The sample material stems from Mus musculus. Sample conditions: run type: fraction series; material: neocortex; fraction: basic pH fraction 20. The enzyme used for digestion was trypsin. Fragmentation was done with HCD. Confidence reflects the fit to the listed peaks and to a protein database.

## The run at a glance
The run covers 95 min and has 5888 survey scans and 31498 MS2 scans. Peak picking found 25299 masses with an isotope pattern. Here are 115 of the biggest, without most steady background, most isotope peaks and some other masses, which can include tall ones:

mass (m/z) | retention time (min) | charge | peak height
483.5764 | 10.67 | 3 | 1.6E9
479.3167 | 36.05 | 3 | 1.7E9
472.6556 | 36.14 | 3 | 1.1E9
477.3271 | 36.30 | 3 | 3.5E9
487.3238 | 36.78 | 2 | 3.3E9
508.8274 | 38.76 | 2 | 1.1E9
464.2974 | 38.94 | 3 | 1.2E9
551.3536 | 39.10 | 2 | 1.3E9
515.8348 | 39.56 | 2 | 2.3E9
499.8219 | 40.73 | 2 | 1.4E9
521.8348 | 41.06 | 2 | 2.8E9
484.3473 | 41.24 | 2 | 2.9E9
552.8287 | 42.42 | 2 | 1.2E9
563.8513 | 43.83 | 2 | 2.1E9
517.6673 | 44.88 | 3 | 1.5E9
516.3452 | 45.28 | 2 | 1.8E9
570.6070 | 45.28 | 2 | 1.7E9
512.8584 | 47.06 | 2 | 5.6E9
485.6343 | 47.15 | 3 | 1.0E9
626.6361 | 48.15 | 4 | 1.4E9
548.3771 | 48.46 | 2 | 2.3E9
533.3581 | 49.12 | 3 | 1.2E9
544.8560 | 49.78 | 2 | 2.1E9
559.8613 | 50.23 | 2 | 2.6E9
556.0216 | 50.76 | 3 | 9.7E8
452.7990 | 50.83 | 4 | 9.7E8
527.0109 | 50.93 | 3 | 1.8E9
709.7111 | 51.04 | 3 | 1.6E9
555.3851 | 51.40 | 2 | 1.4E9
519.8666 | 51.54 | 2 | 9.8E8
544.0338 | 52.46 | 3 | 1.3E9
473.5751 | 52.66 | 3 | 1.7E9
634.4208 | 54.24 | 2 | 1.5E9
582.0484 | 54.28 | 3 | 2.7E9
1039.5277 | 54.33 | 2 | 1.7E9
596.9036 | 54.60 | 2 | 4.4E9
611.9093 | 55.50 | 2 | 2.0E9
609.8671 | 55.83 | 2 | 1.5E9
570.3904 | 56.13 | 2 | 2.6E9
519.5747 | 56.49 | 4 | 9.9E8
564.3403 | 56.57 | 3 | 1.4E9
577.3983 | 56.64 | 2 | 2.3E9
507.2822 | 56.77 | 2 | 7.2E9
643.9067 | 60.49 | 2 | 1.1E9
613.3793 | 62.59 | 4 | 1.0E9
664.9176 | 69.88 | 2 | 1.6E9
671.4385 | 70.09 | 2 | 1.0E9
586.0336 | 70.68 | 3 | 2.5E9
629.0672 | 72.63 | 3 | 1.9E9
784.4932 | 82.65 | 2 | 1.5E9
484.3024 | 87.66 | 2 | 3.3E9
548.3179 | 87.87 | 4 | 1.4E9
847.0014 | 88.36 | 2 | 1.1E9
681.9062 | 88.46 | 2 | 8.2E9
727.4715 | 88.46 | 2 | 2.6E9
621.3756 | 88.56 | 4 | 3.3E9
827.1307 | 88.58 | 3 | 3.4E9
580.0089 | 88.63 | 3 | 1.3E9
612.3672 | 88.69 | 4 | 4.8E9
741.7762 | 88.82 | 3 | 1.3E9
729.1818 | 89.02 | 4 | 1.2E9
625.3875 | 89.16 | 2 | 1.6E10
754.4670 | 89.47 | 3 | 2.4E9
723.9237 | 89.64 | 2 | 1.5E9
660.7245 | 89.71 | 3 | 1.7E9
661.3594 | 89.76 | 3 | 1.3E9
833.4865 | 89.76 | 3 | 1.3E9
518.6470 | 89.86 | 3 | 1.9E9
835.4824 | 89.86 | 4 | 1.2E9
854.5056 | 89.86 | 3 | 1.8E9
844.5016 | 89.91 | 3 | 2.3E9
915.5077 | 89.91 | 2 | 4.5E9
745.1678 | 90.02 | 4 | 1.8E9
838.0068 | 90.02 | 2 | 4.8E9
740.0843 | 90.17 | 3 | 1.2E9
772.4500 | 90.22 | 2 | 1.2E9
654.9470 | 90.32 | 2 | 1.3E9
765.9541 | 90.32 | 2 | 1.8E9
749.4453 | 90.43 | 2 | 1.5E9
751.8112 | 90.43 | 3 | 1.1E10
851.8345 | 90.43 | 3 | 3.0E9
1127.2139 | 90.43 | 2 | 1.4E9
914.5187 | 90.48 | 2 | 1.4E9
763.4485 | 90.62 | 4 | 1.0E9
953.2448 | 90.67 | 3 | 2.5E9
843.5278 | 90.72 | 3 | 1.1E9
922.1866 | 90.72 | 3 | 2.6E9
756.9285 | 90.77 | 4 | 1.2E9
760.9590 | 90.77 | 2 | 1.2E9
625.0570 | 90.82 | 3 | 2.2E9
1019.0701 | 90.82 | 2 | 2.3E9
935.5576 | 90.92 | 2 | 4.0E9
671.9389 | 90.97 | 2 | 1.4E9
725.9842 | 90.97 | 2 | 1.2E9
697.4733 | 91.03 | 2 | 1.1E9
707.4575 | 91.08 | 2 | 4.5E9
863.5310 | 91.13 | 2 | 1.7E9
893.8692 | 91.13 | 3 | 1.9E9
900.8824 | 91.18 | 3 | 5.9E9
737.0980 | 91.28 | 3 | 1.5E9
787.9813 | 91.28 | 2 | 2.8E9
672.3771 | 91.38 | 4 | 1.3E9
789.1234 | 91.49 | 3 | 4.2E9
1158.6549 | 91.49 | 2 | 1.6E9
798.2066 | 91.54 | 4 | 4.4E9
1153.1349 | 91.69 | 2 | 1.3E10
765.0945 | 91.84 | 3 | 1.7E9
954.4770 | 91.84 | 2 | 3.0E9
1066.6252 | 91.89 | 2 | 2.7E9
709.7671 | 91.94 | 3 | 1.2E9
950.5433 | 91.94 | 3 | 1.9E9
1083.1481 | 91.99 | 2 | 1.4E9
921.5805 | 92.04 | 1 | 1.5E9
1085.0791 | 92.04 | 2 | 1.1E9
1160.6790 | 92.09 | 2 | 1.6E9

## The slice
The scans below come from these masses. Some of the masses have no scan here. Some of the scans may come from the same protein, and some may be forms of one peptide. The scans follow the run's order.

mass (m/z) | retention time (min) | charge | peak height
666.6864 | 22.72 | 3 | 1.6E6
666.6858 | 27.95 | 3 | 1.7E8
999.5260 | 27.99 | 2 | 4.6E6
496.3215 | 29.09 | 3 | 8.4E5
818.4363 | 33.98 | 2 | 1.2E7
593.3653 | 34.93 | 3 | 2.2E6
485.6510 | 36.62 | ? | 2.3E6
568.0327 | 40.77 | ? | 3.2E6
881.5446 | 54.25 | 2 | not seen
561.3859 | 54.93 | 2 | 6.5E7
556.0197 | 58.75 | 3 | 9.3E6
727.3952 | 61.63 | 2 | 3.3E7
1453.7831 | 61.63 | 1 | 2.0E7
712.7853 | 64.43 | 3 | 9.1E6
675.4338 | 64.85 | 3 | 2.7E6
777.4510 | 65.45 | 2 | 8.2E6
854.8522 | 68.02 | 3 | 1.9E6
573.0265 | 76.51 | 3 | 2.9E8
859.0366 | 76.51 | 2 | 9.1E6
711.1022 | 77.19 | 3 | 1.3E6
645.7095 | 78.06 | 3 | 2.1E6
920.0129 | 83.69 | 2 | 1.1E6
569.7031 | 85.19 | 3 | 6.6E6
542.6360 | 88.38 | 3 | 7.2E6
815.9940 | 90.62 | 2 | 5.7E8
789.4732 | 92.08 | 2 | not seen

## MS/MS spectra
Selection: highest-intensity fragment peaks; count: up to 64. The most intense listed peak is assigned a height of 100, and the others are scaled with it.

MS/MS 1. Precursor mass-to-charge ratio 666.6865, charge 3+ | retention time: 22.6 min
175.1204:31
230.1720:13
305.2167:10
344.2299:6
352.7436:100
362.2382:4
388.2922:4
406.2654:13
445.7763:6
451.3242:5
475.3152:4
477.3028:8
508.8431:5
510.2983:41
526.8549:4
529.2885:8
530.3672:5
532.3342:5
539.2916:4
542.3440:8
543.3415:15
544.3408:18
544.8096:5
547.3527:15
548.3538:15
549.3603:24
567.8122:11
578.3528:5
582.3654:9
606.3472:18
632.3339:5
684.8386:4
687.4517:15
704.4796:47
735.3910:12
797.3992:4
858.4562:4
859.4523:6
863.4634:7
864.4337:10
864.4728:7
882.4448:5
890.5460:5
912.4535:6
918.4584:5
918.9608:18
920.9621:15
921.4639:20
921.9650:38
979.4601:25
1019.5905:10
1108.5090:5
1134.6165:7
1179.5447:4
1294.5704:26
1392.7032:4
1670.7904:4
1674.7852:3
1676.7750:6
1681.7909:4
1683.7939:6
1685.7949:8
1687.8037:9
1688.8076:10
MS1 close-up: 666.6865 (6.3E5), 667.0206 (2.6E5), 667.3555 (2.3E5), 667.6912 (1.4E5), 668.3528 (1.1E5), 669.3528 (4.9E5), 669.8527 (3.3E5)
Possible sequences:
#1 [TMTpro]-TAEEEDEADPK[TMTpro]R | 99%
Protein: Ptms protein (Ptms, Q66JR8)
Fragment annotation:
mz,ion
175.1204,y1
704.4796,y3
352.7436,y3²⁺
890.5460,y5
445.7763,y5²⁺
1019.5905,y6
510.2983,y6²⁺
1134.6165,y7
567.8122,y7²⁺
632.3339,y8²⁺
1392.7032,y9
406.2654,b1
477.3028,b2
606.3472,b3
735.3910,b4
864.4337,b5
979.4601,b6
1108.5090,b7
1179.5447,b8
1294.5704,b9
687.4517,y3-NH3
344.2299,y3-NH3²⁺
578.3528,a3
530.3672,int. PK[TMTpro]
305.2167,cleaved tag

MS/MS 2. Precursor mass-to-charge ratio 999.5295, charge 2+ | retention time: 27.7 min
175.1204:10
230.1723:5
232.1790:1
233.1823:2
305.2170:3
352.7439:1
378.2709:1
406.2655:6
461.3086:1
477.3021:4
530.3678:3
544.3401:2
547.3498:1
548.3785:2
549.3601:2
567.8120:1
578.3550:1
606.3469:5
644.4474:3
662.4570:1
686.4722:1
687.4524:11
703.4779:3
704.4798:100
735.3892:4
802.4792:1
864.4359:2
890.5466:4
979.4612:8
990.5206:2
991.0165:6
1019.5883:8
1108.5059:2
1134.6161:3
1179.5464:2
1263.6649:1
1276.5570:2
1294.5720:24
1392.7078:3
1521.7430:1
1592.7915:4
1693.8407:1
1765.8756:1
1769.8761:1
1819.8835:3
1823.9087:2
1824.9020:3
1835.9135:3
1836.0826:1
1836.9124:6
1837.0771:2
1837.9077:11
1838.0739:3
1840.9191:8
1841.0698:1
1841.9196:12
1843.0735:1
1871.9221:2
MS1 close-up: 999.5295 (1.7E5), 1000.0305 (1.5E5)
Same neutral mass as scan 1, in a different charge state, but 5 min later. Recurring here: scan 1's b9, y1, y3, y5, y6, y7, y7²⁺ and y9.
Possible sequences:
#1 [TMTpro]-TAEEEDEADPK[TMTpro]R | 99%
Protein: Ptms protein (Ptms, Q66JR8)
Fragment annotation:
mz,ion
175.1204,y1
704.4798,y3
890.5466,y5
1019.5883,y6
1134.6161,y7
567.8120,y7²⁺
1263.6649,y8
1392.7078,y9
1521.7430,y10
1592.7915,y11
406.2655,b1
477.3021,b2
606.3469,b3
735.3892,b4
864.4359,b5
979.4612,b6
1108.5059,b7
1179.5464,b8
1294.5720,b9
686.4722,y3-H2O
687.4524,y3-NH3
802.4792,y4-NH3
1276.5570,b9-H2O
378.2709,a1
578.3550,a3
990.5206,precursor-H2O²⁺
991.0165,precursor-NH3²⁺
530.3678,int. PK[TMTpro]
305.2170,cleaved tag

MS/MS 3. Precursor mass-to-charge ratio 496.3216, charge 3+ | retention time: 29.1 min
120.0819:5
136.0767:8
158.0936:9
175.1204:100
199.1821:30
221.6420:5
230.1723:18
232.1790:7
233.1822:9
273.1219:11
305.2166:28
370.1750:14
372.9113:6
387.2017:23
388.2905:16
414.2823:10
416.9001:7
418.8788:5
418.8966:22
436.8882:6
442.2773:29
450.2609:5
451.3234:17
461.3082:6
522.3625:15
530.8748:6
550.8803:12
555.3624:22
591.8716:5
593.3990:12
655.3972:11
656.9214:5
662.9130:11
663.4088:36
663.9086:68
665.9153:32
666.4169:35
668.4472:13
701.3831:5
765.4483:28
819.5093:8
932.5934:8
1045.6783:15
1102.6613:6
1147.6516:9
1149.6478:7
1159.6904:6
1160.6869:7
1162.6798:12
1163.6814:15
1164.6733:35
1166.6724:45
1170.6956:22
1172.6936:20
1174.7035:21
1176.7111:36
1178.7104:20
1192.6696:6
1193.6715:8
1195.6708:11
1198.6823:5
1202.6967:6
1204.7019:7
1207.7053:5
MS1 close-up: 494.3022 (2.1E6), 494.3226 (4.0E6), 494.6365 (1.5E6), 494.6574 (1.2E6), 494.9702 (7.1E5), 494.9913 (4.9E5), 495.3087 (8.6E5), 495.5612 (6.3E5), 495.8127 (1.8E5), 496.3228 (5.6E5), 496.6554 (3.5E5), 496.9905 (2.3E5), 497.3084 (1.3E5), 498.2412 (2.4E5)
Possible sequences:
#1 [TMTpro]-HLLK[TMTpro]PDR | 90%
#2 [TMTpro]-HLIK[TMTpro]PDR | 10%
Mass alone cannot separate the I and L versions.
Protein: Arf-GAP with GTPase, ANK repeat and PH domain-containing protein 2 (Agap2, Q3UHD9) (or a close relative)
Fragment annotation for the first candidate:
mz,ion
175.1204,y1
387.2017,y3
819.5093,y4
932.5934,y5
1045.6783,y6
442.2773,b1
221.6420,b1²⁺
555.3624,b2
668.4472,b3
550.8803,b4²⁺
656.9214,b6²⁺
158.0936,y1-NH3
273.1219,y2-NH3
370.1750,y3-NH3
414.2823,a1
305.2166,cleaved tag

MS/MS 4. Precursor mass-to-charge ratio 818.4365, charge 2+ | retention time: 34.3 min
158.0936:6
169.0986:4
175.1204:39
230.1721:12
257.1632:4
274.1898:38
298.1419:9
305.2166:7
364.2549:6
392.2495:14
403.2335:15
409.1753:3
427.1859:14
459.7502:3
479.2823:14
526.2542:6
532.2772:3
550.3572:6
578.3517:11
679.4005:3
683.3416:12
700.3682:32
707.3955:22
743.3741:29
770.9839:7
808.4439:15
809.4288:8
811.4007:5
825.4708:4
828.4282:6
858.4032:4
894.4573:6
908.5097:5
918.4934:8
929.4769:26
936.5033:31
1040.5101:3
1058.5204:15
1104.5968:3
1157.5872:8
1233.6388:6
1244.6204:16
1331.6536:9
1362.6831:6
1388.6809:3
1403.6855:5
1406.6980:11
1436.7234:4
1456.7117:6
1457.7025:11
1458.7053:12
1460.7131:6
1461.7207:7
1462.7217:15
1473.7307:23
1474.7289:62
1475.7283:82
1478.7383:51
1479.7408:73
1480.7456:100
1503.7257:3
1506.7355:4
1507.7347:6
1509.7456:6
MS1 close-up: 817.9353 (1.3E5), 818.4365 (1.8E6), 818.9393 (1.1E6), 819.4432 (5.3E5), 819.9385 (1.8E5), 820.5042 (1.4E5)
Possible sequences:
#1 [TMTpro]-SSVETQPAEEVR | 99%
Protein: Band 4.1-like protein 2 (Epb41l2, O70318)
Fragment annotation:
mz,ion
175.1204,y1
274.1898,y2
403.2335,y3
532.2772,y4
700.3682,y6
828.4282,y7
929.4769,y8
1058.5204,y9
1157.5872,y10
1244.6204,y11
392.2495,b1
479.2823,b2
578.3517,b3
707.3955,b4
808.4439,b5
936.5033,b6
1104.5968,b8
1233.6388,b9
1362.6831,b10
158.0936,y1-NH3
257.1632,y2-NH3
683.3416,y6-NH3
811.4007,y7-NH3
1040.5101,y9-H2O
918.4934,b6-H2O
364.2549,a1
550.3572,a3
679.4005,a4
908.5097,a6
809.4288,precursor-H2O²⁺
298.1419,int. PAE
427.1859,int. PAEE
526.2542,int. PAEEV
305.2166,cleaved tag

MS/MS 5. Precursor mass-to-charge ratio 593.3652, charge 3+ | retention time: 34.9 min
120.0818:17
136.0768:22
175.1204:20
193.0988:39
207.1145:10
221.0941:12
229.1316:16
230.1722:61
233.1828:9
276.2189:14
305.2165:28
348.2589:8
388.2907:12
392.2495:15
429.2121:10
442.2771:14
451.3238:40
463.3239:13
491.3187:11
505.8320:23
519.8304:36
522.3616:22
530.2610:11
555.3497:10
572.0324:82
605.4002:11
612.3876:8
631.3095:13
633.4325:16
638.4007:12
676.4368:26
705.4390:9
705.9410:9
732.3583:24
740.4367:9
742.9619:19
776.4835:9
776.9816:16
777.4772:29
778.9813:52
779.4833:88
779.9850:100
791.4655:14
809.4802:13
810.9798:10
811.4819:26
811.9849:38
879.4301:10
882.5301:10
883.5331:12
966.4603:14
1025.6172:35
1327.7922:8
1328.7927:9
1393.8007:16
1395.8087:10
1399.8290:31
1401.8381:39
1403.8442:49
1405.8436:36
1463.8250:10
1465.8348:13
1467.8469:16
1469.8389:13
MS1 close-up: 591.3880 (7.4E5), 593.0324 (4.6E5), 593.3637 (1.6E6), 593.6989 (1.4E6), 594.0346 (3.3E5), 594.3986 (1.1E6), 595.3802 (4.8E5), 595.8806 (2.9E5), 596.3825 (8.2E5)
Possible sequences:
#1 [TMTpro]-SVK[TMTpro]DAM[Oxidation]AK[TMTpro] | 90%
Protein: Reticulon-4 (Rtn4, Q99P72)
Fragment annotation:
mz,ion
451.3238,y1
522.3616,y2
740.4367,y4
392.2495,b1
491.3187,b2
519.8304,b4²⁺
555.3497,b5²⁺
605.4002,y3-CH4SO
676.4368,y4-CH4SO
791.4655,y5-CH4SO
463.3239,a2
572.0324,precursor-CH4SO³⁺
305.2165,cleaved tag

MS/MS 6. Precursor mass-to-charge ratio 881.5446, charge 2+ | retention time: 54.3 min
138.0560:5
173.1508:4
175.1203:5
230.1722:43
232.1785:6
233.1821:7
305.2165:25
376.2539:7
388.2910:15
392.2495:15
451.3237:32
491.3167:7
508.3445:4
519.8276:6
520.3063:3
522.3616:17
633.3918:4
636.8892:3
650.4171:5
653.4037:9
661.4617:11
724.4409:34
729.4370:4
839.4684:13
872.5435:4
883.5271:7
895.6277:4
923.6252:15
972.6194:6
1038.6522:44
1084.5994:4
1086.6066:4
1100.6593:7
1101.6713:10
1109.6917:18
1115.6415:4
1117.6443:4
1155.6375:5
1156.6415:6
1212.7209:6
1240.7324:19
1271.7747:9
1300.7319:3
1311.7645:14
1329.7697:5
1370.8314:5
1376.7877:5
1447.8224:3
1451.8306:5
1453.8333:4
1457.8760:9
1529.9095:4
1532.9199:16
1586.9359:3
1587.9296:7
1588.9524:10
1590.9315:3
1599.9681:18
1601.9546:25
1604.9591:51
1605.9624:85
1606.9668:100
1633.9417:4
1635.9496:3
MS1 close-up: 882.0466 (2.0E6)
Relative to scan 5, the neutral mass is about 16.00 Da lighter. Recurring here: scan 5's b1, b2, b4²⁺, y1 and y2. Moved by the same mass: scan 5's y4 to 724.4409.
Possible sequences:
#1 [TMTpro]-SVK[TMTpro]DAMAK[TMTpro] | 99%
Protein: Reticulon-4 (Rtn4, Q99P72)
Fragment annotation:
mz,ion
451.3237,y1
522.3616,y2
653.4037,y3
724.4409,y4
839.4684,y5
1271.7747,y6
1370.8314,y7
392.2495,b1
491.3167,b2
923.6252,b3
1038.6522,b4
519.8276,b4²⁺
1109.6917,b5
1240.7324,b6
1311.7645,b7
895.6277,a3
872.5435,precursor-H2O²⁺
305.2165,cleaved tag

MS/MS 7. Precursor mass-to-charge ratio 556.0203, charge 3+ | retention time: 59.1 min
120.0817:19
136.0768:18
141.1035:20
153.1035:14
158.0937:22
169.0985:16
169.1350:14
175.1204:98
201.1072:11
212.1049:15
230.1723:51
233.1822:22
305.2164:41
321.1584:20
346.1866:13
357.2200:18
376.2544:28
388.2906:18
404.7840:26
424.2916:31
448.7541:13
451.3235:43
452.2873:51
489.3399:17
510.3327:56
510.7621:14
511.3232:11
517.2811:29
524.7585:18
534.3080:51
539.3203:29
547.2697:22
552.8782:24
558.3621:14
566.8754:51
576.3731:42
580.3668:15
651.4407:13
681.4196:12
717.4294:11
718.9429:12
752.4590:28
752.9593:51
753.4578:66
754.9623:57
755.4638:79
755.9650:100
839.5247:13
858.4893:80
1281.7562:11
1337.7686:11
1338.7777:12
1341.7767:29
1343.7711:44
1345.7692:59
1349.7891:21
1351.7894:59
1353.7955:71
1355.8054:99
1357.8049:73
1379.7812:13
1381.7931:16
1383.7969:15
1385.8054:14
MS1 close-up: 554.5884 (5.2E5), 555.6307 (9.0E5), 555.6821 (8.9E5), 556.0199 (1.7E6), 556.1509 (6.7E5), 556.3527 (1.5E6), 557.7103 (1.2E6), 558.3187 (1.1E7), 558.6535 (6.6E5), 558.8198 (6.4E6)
Possible sequences:
#1 [TMTpro]-AK[TMTpro]PNIPVYR | 99%
Protein: N-acetylgalactosamine-6-sulfatase (Galns, Q571E4)
Fragment annotation:
mz,ion
175.1204,y1
534.3080,y4
858.4893,y7
376.2544,b1
404.7840,b2²⁺
510.3327,b4²⁺
566.8754,b5²⁺
158.0937,y1-NH3
321.1584,y2-NH3
517.2811,y4-NH3
558.3621,b5-NH3²⁺
136.0768,Imm-Y
305.2164,cleaved tag

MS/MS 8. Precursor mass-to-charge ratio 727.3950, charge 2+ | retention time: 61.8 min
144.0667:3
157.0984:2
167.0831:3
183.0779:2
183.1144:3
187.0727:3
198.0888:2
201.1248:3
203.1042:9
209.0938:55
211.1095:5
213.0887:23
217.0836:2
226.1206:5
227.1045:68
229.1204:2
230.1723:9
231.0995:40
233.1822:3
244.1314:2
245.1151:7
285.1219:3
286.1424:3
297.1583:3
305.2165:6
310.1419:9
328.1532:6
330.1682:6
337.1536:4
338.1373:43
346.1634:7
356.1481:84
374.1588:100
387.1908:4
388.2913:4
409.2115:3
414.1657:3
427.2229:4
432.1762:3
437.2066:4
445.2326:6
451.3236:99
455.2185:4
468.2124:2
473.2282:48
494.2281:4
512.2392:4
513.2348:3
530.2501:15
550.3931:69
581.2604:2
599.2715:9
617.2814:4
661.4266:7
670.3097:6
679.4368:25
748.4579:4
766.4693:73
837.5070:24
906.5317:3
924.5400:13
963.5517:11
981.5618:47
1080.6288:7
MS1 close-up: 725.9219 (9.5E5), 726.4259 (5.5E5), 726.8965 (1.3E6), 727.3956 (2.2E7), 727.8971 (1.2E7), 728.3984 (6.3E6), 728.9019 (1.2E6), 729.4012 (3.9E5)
Possible sequences:
#1 [Acetyl]-TTEVGSASEVK[TMTpro] | 99%
Protein: Band 4.1-like protein 2 (Epb41l2, O70318)
Fragment annotation:
mz,ion
451.3236,y1
550.3931,y2
679.4368,y3
766.4693,y4
837.5070,y5
924.5400,y6
981.5618,y7
1080.6288,y8
144.0667,b1
245.1151,b2
374.1588,b3
473.2282,b4
530.2501,b5
617.2814,b6
661.4266,y3-H2O
748.4579,y4-H2O
906.5317,y6-H2O
963.5517,y7-H2O
227.1045,b2-H2O
356.1481,b3-H2O
455.2185,b4-H2O
512.2392,b5-H2O
599.2715,b6-H2O
670.3097,b7-H2O
346.1634,a3
445.2326,a4
157.0984,int. VG
201.1248,int. EV-CO
203.1042,int. TE-CO
211.1095,int. EV-H2O
213.0887,int. TE-H2O
217.0836,int. SE
226.1206,int. VGS-H2O
229.1204,int. EV
231.0995,int. TE
244.1314,int. VGS
286.1424,int. EVG
330.1682,int. TEV
387.1908,int. TEVG
305.2165,cleaved tag

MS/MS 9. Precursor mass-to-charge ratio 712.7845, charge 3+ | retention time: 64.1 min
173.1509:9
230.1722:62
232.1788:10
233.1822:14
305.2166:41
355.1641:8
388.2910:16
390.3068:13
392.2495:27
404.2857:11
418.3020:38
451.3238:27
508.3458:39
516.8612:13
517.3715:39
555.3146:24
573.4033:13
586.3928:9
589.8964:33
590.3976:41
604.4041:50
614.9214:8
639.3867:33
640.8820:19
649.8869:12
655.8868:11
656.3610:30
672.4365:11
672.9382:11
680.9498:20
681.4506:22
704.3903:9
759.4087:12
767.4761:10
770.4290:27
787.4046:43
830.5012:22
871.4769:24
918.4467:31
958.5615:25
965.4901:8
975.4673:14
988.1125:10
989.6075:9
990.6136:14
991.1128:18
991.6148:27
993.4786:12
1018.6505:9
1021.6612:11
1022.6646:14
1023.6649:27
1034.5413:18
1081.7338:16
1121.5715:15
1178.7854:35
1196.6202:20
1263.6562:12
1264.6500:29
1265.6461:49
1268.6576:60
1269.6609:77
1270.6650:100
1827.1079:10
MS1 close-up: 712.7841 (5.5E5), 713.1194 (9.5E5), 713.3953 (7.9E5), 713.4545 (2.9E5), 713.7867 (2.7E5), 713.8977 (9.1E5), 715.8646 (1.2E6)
Possible sequences:
#1 [TMTpro]-LVSPEQPPK[TMTpro]TK[TMTpro] | 99%
Protein: Band 4.1-like protein 2 (Epb41l2, O70318)
Fragment annotation:
mz,ion
451.3238,y1
1081.7338,y4
1178.7854,y5
589.8964,y5²⁺
418.3020,b1
517.3715,b2
604.4041,b3
830.5012,b5
958.5615,b6
586.3928,b3-H2O
390.3068,a1
355.1641,int. PEQ
305.2166,cleaved tag
590.3976,y5²⁺ 13C
Likely also present: [TMTpro]-SYTMMGK[TMTpro] (2+, m/z 713.40): y2 508.3458, b2 555.3146, y3 639.3867, b3 656.3610, y4 770.4290, b4 787.4046, y5 871.4769, b5 918.4467, b6 975.4673, y6 1034.5413

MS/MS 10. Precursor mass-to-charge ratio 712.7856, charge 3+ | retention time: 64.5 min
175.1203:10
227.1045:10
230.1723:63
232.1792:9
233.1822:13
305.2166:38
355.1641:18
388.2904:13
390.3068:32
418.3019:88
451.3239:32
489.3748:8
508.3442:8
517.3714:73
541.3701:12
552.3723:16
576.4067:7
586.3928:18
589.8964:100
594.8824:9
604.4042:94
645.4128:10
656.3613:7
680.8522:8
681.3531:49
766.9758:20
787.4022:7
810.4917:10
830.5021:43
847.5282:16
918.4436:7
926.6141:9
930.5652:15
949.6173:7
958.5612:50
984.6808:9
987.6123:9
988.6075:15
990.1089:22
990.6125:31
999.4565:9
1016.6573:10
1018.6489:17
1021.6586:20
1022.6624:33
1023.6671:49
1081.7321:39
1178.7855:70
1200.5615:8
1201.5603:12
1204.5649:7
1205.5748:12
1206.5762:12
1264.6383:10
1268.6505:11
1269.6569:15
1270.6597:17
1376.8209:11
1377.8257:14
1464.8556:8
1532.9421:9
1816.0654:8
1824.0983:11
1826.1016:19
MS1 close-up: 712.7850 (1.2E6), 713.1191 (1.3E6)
The same precursor as scan 9 and at about the same time. Shared peaks include scan 9's b2, b3, b5, b6, y1, y4, y5 and y5²⁺.
Possible sequences:
#1 [TMTpro]-LVSPEQPPK[TMTpro]TK[TMTpro] | 99%
Protein: Band 4.1-like protein 2 (Epb41l2, O70318)
Fragment annotation:
mz,ion
451.3239,y1
552.3723,y2
984.6808,y3
1081.7321,y4
541.3701,y4²⁺
1178.7855,y5
589.8964,y5²⁺
1532.9421,y8
766.9758,y8²⁺
810.4917,y9²⁺
418.3019,b1
517.3714,b2
604.4042,b3
830.5021,b5
958.5612,b6
645.4128,y6-NH3²⁺
586.3928,b3-H2O
390.3068,a1
489.3748,a2
576.4067,a3
930.5652,a6
227.1045,int. PE
355.1641,int. PEQ
305.2166,cleaved tag

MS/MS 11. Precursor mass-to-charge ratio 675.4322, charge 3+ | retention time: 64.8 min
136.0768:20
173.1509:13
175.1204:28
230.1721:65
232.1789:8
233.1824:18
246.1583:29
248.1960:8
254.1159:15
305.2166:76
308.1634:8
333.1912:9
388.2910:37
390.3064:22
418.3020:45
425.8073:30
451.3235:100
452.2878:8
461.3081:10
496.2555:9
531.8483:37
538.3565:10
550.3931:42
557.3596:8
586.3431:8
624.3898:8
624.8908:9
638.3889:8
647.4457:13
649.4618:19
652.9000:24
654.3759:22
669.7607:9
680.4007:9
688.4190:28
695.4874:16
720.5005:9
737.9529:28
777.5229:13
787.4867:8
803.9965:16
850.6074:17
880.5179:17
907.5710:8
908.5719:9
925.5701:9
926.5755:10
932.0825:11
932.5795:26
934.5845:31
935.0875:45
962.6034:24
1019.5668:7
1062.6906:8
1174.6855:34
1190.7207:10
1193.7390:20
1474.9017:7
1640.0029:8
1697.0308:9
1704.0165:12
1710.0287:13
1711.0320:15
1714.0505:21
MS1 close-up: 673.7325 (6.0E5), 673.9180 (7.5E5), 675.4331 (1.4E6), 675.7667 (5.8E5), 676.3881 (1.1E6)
Possible sequences:
#1 [TMTpro]-IK[TMTpro]PDANGAVVK[TMTpro] | 99%
Protein: RNA helicase (Ddx19b, Q8BZY3)
Fragment annotation:
mz,ion
451.3235,y1
550.3931,y2
649.4618,y3
720.5005,y4
777.5229,y5
962.6034,y7
1174.6855,y9
803.9965,y10²⁺
418.3020,b1
850.6074,b2
425.8073,b2²⁺
1062.6906,b4
531.8483,b4²⁺
624.3898,b6²⁺
652.9000,b7²⁺
688.4190,b8²⁺
1474.9017,b9
737.9529,b9²⁺
787.4867,b10²⁺
390.3064,a1
669.7607,precursor-NH3³⁺
305.2166,cleaved tag
624.8908,b6²⁺ 13C

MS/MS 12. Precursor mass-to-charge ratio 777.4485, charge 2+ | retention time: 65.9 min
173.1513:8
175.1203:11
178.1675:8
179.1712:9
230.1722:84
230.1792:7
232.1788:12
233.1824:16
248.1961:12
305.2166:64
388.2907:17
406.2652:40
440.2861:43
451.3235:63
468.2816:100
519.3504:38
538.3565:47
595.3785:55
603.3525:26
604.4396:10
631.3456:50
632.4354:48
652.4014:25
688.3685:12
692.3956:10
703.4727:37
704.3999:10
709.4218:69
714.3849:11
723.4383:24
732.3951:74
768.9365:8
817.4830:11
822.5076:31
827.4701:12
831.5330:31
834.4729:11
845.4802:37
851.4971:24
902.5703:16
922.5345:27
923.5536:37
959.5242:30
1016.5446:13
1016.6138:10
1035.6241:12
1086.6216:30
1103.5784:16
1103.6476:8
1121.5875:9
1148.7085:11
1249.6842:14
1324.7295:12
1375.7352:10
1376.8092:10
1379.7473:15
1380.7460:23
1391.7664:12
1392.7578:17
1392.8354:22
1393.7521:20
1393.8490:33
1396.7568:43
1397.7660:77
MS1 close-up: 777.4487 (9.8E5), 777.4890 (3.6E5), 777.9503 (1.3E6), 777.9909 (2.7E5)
Possible sequences:
#1 [TMTpro]-YYTLNGSK[TMTpro] | 99%
Protein: Very long-chain specific acyl-CoA dehydrogenase, mitochondrial (Acadvl, P50544)
Fragment annotation:
mz,ion
451.3235,y1
538.3565,y2
595.3785,y3
709.4218,y4
822.5076,y5
923.5536,y6
1086.6216,y7
468.2816,b1
631.3456,b2
732.3951,b3
845.4802,b4
959.5242,b5
1016.5446,b6
1103.5784,b7
692.3956,y4-NH3
714.3849,b3-H2O
827.4701,b4-H2O
440.2861,a1
603.3525,a2
704.3999,a3
817.4830,a4
768.9365,precursor-NH3²⁺
305.2166,cleaved tag

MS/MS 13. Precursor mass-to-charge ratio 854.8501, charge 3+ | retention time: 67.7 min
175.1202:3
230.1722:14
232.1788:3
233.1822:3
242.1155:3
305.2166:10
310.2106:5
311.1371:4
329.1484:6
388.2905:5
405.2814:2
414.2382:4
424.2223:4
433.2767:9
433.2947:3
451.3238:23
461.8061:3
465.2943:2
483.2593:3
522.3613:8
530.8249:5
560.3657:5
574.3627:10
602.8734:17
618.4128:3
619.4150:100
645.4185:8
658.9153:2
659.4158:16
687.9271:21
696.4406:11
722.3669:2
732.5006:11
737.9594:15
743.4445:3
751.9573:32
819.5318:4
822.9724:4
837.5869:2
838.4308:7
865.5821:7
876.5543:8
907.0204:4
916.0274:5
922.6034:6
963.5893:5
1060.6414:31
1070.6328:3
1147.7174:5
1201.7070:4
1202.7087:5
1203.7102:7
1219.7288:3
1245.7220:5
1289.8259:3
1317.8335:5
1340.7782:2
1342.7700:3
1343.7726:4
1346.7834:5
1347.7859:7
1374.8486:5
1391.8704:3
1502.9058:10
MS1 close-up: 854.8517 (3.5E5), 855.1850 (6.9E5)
Possible sequences:
#1 [TMTpro]-QK[TMTpro]GPQGLGQPSGSLPAK[TMTpro] | 99%
Protein: Protein bassoon (Bsn, O88737)
Fragment annotation:
mz,ion
451.3238,y1
522.3613,y2
619.4150,y3
310.2106,y3²⁺
732.5006,y4
819.5318,y5
876.5543,y6
963.5893,y7
1060.6414,y8
530.8249,y8²⁺
1245.7220,y10
433.2767,b1
865.5821,b2
433.2947,b2²⁺
922.6034,b3
461.8061,b3²⁺
1147.7174,b5
574.3627,b5²⁺
602.8734,b6²⁺
1317.8335,b7
659.4158,b7²⁺
1374.8486,b8
687.9271,b8²⁺
1502.9058,b9
751.9573,b9²⁺
916.0274,b13²⁺
743.4445,b9-NH3²⁺
907.0204,b13-H2O²⁺
405.2814,a1
837.5869,a2
1289.8259,a7
242.1155,int. PSG
329.1484,int. PSGS
305.2166,cleaved tag

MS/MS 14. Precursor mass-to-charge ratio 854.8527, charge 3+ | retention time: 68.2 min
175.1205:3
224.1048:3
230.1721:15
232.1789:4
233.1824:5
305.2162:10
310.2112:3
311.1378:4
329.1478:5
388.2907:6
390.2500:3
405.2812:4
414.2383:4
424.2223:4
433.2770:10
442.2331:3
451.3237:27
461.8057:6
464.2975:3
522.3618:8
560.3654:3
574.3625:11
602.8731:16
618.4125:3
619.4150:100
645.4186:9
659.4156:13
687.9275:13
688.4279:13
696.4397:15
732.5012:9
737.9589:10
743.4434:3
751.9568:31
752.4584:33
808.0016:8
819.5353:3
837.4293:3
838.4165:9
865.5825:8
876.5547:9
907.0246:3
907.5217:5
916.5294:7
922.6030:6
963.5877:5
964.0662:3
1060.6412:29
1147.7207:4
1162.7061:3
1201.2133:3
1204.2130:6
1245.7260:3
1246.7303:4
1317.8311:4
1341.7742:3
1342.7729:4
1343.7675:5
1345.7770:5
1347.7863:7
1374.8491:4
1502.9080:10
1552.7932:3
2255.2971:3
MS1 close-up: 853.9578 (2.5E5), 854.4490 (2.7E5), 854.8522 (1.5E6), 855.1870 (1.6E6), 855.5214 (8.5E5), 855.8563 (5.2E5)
Same precursor as scan 13 and at about the same time. Recurring here: that scan's y3, y3²⁺, y4, y5, y6, y7, y8 and y10.
Possible sequences:
#1 [TMTpro]-QK[TMTpro]GPQGLGQPSGSLPAK[TMTpro] | 99%
Protein: Protein bassoon (Bsn, O88737)
Fragment annotation:
mz,ion
451.3237,y1
522.3618,y2
619.4150,y3
310.2112,y3²⁺
732.5012,y4
819.5353,y5
876.5547,y6
963.5877,y7
1060.6412,y8
1245.7260,y10
433.2770,b1
865.5825,b2
922.6030,b3
461.8057,b3²⁺
1147.7207,b5
574.3625,b5²⁺
602.8731,b6²⁺
1317.8311,b7
659.4156,b7²⁺
1374.8491,b8
687.9275,b8²⁺
1502.9080,b9
751.9568,b9²⁺
1341.7742,y11-NH3
743.4434,b9-NH3²⁺
907.0246,b13-H2O²⁺
907.5217,b13-NH3²⁺
405.2812,a1
329.1478,int. PSGS
442.2331,int. PSGSL
305.2162,cleaved tag
688.4279,b8²⁺ 13C
752.4584,b9²⁺ 13C
1246.7303,y10 13C
1342.7729,y11-NH3 13C
1343.7675,y11-NH3 13C2

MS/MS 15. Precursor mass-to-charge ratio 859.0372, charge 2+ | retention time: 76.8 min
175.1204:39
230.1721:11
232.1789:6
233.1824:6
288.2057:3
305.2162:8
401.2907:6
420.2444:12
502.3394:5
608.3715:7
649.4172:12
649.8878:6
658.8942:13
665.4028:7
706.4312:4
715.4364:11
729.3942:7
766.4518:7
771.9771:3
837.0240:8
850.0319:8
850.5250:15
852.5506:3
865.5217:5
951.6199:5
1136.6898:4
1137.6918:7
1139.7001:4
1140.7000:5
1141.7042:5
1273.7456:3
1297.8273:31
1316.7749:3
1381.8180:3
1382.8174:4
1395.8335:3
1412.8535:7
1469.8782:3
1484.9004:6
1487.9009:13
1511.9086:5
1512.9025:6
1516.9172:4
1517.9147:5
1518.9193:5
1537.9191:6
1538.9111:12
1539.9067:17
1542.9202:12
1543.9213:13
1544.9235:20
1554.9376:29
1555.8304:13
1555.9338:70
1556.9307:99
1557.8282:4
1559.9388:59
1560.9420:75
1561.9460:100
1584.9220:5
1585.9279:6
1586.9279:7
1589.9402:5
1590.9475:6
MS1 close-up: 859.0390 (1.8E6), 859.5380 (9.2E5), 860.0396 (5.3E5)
Possible sequences:
#1 [TMTpro]-DK[TMTpro]VTYTLLR | 99%
Protein: Electrogenic sodium bicarbonate cotransporter 1 (Slc4a4, O88343)
Fragment annotation:
mz,ion
175.1204,y1
288.2057,y2
401.2907,y3
502.3394,y4
665.4028,y5
766.4518,y6
865.5217,y7
1297.8273,y8
649.4172,y8²⁺
420.2444,b1
852.5506,b2
951.6199,b3
608.3715,b5²⁺
1316.7749,b6
658.8942,b6²⁺
715.4364,b7²⁺
771.9771,b8²⁺
649.8878,b6-H2O²⁺
706.4312,b7-H2O²⁺
850.0319,precursor-H2O²⁺
850.5250,precursor-NH3²⁺
305.2162,cleaved tag

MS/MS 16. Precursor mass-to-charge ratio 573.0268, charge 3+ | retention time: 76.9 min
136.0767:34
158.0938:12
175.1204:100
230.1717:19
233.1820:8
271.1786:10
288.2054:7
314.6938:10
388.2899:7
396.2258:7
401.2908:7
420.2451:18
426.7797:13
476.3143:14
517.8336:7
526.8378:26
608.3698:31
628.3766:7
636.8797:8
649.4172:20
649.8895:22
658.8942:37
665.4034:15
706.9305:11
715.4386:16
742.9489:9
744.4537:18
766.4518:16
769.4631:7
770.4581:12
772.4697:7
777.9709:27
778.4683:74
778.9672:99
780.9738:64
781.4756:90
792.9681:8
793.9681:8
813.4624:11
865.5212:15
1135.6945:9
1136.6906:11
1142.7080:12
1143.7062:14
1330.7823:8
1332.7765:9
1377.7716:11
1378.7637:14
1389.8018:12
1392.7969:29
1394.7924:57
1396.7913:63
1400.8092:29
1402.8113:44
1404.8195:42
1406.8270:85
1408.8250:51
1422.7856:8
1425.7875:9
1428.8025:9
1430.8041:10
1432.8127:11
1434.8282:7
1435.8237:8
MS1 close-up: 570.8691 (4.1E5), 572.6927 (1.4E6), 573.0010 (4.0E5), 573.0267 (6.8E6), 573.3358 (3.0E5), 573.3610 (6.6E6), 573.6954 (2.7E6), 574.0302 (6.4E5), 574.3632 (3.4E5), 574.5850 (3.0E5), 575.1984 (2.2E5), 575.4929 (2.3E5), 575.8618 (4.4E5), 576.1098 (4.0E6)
Same neutral mass as scan 15, in a different charge state and at about the same time. Shared peaks include that scan's b7²⁺, y1, y2, y3, y5, y6, y7 and y8²⁺.
Possible sequences:
#1 [TMTpro]-DK[TMTpro]VTYTLLR | 99%
Protein: Electrogenic sodium bicarbonate cotransporter 1 (Slc4a4, O88343)
Fragment annotation:
mz,ion
175.1204,y1
288.2054,y2
401.2908,y3
665.4034,y5
766.4518,y6
865.5212,y7
649.4172,y8²⁺
420.2451,b1
426.7797,b2²⁺
476.3143,b3²⁺
526.8378,b4²⁺
608.3698,b5²⁺
658.8942,b6²⁺
715.4386,b7²⁺
158.0938,y1-NH3
271.1786,y2-NH3
517.8336,b4-H2O²⁺
649.8895,b6-H2O²⁺
706.9305,b7-NH3²⁺
136.0767,Imm-Y

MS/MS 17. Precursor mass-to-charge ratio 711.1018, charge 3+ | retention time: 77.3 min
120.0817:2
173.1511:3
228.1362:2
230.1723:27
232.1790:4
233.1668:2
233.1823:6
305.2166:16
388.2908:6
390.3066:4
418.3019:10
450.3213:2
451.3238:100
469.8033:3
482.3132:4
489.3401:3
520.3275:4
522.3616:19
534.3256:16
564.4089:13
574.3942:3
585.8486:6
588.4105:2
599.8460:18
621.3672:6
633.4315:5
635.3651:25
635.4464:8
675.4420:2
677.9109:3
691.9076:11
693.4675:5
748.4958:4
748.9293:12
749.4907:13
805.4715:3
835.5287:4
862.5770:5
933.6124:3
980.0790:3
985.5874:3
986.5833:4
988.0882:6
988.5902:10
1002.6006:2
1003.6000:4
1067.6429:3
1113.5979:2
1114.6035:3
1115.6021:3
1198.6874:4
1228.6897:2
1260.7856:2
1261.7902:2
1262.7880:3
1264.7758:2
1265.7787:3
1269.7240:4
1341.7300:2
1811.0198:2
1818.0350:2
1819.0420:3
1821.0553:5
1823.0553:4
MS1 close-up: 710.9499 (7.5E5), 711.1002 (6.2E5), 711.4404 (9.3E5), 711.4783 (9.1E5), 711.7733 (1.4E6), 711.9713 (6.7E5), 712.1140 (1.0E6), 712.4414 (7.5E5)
Possible sequences:
#1 [TMTpro]-K[TMTpro]SNEMAINLAK[TMTpro] | 99%
Protein: tRNA (guanine(27)-N(2))-dimethyltransferase (Trmt1l, A2RSY6)
Fragment annotation:
mz,ion
451.3238,y1
522.3616,y2
635.4464,y3
749.4907,y4
862.5770,y5
933.6124,y6
469.8033,b3²⁺
1067.6429,b4
534.3256,b4²⁺
1198.6874,b5
599.8460,b5²⁺
1269.7240,b6
635.3651,b6²⁺
691.9076,b7²⁺
748.9293,b8²⁺
805.4715,b9²⁺
228.1362,int. IN
305.2166,cleaved tag

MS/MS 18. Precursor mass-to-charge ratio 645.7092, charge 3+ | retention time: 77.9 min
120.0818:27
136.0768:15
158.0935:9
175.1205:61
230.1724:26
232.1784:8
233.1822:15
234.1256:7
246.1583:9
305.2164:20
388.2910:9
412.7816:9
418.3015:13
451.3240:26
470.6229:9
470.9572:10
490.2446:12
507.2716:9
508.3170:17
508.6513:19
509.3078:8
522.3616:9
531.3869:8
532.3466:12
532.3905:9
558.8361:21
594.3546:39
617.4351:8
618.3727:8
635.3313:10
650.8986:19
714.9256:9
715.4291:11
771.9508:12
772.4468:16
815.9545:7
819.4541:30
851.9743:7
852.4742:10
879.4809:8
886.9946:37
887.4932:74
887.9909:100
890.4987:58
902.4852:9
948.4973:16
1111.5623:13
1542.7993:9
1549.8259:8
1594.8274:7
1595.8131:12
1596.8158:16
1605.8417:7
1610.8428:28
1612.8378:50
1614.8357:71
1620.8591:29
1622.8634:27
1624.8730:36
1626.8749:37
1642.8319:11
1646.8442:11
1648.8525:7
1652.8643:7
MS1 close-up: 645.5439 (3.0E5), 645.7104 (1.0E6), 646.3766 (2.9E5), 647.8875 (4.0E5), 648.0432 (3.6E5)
Possible sequences:
#1 [TMTpro]-SK[TMTpro]YEALQNFAR | 99%
Protein: Transcription factor MafG (Mafg, O54790)
Fragment annotation:
mz,ion
175.1205,y1
246.1583,y2
507.2716,y4
635.3313,y5
819.4541,y7
948.4973,y8
1111.5623,y9
412.7816,b2²⁺
558.8361,b4²⁺
594.3546,b5²⁺
650.8986,b6²⁺
714.9256,b7²⁺
771.9508,b8²⁺
158.0935,y1-NH3
490.2446,y4-NH3
120.0818,Imm-F
136.0768,Imm-Y
305.2164,cleaved tag
715.4291,b7²⁺ 13C
772.4468,b8²⁺ 13C

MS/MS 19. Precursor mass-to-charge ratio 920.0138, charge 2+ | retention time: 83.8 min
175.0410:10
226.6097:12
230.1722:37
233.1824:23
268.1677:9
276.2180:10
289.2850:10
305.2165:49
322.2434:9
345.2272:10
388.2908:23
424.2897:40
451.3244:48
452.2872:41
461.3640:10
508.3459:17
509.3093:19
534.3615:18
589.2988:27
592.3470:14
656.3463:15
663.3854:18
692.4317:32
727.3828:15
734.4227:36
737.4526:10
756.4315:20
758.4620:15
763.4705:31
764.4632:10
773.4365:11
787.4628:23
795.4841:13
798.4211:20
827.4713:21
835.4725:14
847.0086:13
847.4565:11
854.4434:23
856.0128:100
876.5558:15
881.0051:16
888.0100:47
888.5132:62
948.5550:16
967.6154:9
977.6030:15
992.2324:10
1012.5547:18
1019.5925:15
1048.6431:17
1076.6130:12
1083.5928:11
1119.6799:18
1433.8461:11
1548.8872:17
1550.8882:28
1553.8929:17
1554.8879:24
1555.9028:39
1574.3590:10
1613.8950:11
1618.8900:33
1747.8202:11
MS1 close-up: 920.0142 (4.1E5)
Possible sequences:
#1 [TMTpro]-FGM[Oxidation]AATLAGTM[Oxidation]K[TMTpro] | 99%
Protein: Very long-chain specific acyl-CoA dehydrogenase, mitochondrial (Acadvl, P50544)
Fragment annotation:
mz,ion
451.3244,y1
756.4315,y4
827.4713,y5
592.3470,y9²⁺
452.2872,b1
509.3093,b2
656.3463,b3
727.3828,b4
798.4211,b5
1012.5547,b7
1083.5928,b8
534.3615,y2-CH4SO
692.4317,y4-CH4SO
763.4705,y5-CH4SO
876.5558,y6-CH4SO
977.6030,y7-CH4SO
1048.6431,y8-CH4SO
1119.6799,y9-CH4SO
663.3854,b4-CH4SO
734.4227,b5-CH4SO
835.4725,b6-CH4SO
948.5550,b7-CH4SO
1019.5925,b8-CH4SO
1076.6130,b9-CH4SO
424.2897,a1
888.0100,precursor-CH4SO²⁺
305.2165,cleaved tag
888.5132,precursor-CH4SO²⁺ 13C

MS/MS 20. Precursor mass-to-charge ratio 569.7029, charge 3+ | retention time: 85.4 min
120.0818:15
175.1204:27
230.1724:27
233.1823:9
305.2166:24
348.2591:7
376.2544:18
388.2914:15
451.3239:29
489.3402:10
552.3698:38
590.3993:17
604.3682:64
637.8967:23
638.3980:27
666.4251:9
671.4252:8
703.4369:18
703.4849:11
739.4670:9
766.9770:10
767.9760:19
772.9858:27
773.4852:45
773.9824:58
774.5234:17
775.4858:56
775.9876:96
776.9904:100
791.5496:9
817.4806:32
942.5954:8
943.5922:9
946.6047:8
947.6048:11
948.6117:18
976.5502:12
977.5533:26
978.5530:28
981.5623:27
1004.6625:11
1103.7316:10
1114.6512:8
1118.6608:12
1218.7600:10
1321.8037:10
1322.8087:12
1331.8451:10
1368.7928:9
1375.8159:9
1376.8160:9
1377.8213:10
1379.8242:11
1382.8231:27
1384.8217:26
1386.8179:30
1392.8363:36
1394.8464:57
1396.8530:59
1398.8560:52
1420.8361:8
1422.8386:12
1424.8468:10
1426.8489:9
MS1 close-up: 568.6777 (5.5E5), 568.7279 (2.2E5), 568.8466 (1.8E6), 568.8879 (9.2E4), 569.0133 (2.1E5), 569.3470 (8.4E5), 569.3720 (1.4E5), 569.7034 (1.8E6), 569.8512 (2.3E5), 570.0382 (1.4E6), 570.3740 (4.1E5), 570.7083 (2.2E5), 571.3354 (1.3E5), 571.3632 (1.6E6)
Possible sequences:
#1 [TMTpro]-ALDVNVALRK[TMTpro] | 99%
Protein: Retinol-binding protein 1 (Rbp1, Q00915)
Fragment annotation:
mz,ion
451.3239,y1
791.5496,y4
1004.6625,y6
1103.7316,y7
552.3698,y7²⁺
1218.7600,y8
1331.8451,y9
666.4251,y9²⁺
376.2544,b1
489.3402,b2
604.3682,b3
703.4369,b4
817.4806,b5
590.3993,y2-NH3
703.4849,y3-NH3
774.5234,y4-NH3
348.2591,a1
305.2166,cleaved tag

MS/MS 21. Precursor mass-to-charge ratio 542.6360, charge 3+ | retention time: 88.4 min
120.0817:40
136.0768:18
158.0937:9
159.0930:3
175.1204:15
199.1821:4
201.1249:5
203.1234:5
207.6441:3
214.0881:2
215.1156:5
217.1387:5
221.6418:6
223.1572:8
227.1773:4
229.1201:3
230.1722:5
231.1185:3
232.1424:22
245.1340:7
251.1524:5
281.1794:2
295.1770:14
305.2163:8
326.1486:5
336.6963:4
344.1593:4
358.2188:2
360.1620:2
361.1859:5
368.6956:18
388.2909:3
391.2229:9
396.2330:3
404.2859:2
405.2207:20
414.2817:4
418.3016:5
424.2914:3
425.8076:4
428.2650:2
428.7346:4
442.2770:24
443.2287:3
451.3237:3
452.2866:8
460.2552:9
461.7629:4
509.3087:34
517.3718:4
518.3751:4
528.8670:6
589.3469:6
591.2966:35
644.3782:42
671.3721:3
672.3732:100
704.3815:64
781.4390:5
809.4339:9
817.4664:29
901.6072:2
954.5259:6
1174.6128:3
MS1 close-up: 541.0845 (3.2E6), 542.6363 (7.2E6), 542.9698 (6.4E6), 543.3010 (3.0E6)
Possible sequences:
#1 [TMTpro]-FGYHIIMVEGR | 99%
Protein: Peptidyl-prolyl cis-trans isomerase NIMA-interacting 4 (Pin4, Q9CWW6)
Fragment annotation:
mz,ion
175.1204,y1
232.1424,y2
361.1859,y3
460.2552,y4
591.2966,y5
704.3815,y6
817.4664,y7
954.5259,y8
1174.6128,y10
452.2866,b1
509.3087,b2
672.3732,b3
809.4339,b4
405.2207,b4²⁺
461.7629,b5²⁺
158.0937,y1-NH3
215.1156,y2-NH3
344.1593,y3-NH3
443.2287,y4-NH3
424.2914,a1
644.3782,a3
781.4390,a4
199.1821,int. II-CO
201.1249,int. VE-CO
203.1234,int. MV-CO
217.1387,int. IM-CO
223.1572,int. HI-CO
227.1773,int. II
229.1201,int. VE
231.1185,int. MV
245.1340,int. IM
251.1524,int. HI
358.2188,int. IIM
360.1620,int. MVE
120.0817,Imm-F
136.0768,Imm-Y
305.2163,cleaved tag

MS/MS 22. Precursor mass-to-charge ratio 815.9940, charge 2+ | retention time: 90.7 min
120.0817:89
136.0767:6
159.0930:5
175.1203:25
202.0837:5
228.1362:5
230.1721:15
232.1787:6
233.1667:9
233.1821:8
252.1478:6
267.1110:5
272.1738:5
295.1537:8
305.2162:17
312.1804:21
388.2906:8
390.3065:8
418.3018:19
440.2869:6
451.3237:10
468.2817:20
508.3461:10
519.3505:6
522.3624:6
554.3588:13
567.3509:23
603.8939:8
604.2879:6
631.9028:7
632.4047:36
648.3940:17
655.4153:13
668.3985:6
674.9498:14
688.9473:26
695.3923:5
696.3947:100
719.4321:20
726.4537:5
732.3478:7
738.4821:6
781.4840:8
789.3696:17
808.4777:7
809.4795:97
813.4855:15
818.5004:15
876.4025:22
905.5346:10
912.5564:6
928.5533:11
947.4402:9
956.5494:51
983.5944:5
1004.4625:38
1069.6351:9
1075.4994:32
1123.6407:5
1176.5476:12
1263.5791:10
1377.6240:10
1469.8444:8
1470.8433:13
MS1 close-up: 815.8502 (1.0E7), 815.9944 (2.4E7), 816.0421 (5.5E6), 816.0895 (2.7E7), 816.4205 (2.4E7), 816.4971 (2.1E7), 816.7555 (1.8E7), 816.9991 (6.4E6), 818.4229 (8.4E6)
Possible sequences:
#1 [TMTpro]-LTEAVSAFGK[TMTpro] | 99%
Protein: Protein bassoon (Bsn, O88737)
Fragment annotation:
mz,ion
451.3237,y1
508.3461,y2
655.4153,y3
726.4537,y4
813.4855,y5
912.5564,y6
983.5944,y7
418.3018,b1
519.3505,b2
648.3940,b3
719.4321,b4
818.5004,b5
905.5346,b6
1123.6407,b8
390.3065,a1
120.0817,Imm-F
305.2162,cleaved tag

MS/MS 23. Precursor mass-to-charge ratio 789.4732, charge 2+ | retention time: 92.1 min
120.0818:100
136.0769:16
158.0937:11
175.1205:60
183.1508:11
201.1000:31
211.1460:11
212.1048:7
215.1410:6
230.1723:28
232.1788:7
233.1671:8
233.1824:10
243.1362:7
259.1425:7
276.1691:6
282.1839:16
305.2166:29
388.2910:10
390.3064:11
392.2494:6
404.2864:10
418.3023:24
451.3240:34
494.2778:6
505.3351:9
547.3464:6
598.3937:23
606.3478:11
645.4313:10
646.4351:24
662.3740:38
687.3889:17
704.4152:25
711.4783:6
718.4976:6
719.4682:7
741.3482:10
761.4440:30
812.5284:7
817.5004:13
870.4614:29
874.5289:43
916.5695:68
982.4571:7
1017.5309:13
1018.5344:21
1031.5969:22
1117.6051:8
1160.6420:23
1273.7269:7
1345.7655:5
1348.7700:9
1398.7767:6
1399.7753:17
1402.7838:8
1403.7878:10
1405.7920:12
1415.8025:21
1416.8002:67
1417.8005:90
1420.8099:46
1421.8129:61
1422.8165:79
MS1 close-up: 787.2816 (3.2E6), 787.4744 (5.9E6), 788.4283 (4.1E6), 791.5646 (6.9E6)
Possible sequences:
#1 [TMTpro]-LEDVLPLAFTR | 99%
Protein: Heterochromatin protein 1-binding protein 3 (Hp1bp3, Q3TEA8)
Fragment annotation:
mz,ion
175.1205,y1
276.1691,y2
494.2778,y4
704.4152,y6
817.5004,y7
916.5695,y8
1031.5969,y9
1160.6420,y10
418.3023,b1
547.3464,b2
662.3740,b3
761.4440,b4
874.5289,b5
158.0937,y1-NH3
259.1425,y2-NH3
687.3889,y6-NH3
390.3064,a1
282.1839,int. PLA
120.0818,Imm-F
305.2166,cleaved tag

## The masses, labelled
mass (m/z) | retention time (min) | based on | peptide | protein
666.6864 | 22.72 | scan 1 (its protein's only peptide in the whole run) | [TMTpro]-TAEEEDEADPK[TMTpro]R | Ptms (rests on one peptide)
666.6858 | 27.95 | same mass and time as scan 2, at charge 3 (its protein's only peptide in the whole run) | [TMTpro]-TAEEEDEADPK[TMTpro]R | Ptms (rests on one peptide)
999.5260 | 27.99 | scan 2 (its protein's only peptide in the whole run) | [TMTpro]-TAEEEDEADPK[TMTpro]R | Ptms (rests on one peptide)
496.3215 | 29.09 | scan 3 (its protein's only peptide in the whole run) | [TMTpro]-HLLK[TMTpro]PDR | Agap2 (or a close relative) (rests on one peptide)
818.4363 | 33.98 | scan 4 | [TMTpro]-SSVETQPAEEVR | Epb41l2
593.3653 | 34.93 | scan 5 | [TMTpro]-SVK[TMTpro]DAM[Oxidation]AK[TMTpro] | Rtn4
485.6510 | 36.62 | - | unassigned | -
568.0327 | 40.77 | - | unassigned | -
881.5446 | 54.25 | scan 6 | [TMTpro]-SVK[TMTpro]DAMAK[TMTpro] | Rtn4
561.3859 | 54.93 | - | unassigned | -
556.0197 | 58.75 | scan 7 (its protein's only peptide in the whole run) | [TMTpro]-AK[TMTpro]PNIPVYR | Galns (rests on one peptide)
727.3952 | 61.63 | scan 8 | [Acetyl]-TTEVGSASEVK[TMTpro] | Epb41l2
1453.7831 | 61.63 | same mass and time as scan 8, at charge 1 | [Acetyl]-TTEVGSASEVK[TMTpro] | Epb41l2
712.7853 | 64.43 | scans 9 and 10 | [TMTpro]-LVSPEQPPK[TMTpro]TK[TMTpro] | Epb41l2
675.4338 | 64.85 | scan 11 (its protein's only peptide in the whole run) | [TMTpro]-IK[TMTpro]PDANGAVVK[TMTpro] | Ddx19b (rests on one peptide)
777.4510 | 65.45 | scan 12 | [TMTpro]-YYTLNGSK[TMTpro] | Acadvl
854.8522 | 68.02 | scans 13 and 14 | [TMTpro]-QK[TMTpro]GPQGLGQPSGSLPAK[TMTpro] | Bsn
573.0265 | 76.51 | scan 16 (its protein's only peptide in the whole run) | [TMTpro]-DK[TMTpro]VTYTLLR | Slc4a4 (rests on one peptide)
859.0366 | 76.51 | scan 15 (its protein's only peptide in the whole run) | [TMTpro]-DK[TMTpro]VTYTLLR | Slc4a4 (rests on one peptide)
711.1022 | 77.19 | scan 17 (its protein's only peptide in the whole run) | [TMTpro]-K[TMTpro]SNEMAINLAK[TMTpro] | Trmt1l (rests on one peptide)
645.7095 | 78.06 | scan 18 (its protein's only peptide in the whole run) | [TMTpro]-SK[TMTpro]YEALQNFAR | Mafg (rests on one peptide)
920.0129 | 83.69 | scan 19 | [TMTpro]-FGM[Oxidation]AATLAGTM[Oxidation]K[TMTpro] | Acadvl
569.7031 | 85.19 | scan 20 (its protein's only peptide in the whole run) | [TMTpro]-ALDVNVALRK[TMTpro] | Rbp1 (rests on one peptide)
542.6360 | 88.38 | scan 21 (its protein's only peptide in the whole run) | [TMTpro]-FGYHIIMVEGR | Pin4 (rests on one peptide)
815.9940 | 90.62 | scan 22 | [TMTpro]-LTEAVSAFGK[TMTpro] | Bsn
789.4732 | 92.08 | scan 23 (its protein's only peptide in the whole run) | [TMTpro]-LEDVLPLAFTR | Hp1bp3 (rests on one peptide)

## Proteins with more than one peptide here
- Scans 4, 8, 9 and 10: 3 peptides of Band 4.1-like protein 2 (Epb41l2, O70318). These scans cover residues 2-12, 152-163 and 490-500 of its 988 residues.
- Scans 12 and 19: 2 peptides of Very long-chain specific acyl-CoA dehydrogenase, mitochondrial (Acadvl, P50544). These scans cover residues 241-248 and 343-354 of its 656 residues.
- Scans 13, 14 and 22: 2 peptides of Protein bassoon (Bsn, O88737). These scans cover residues 554-570 and 3927-3936 of its 3942 residues.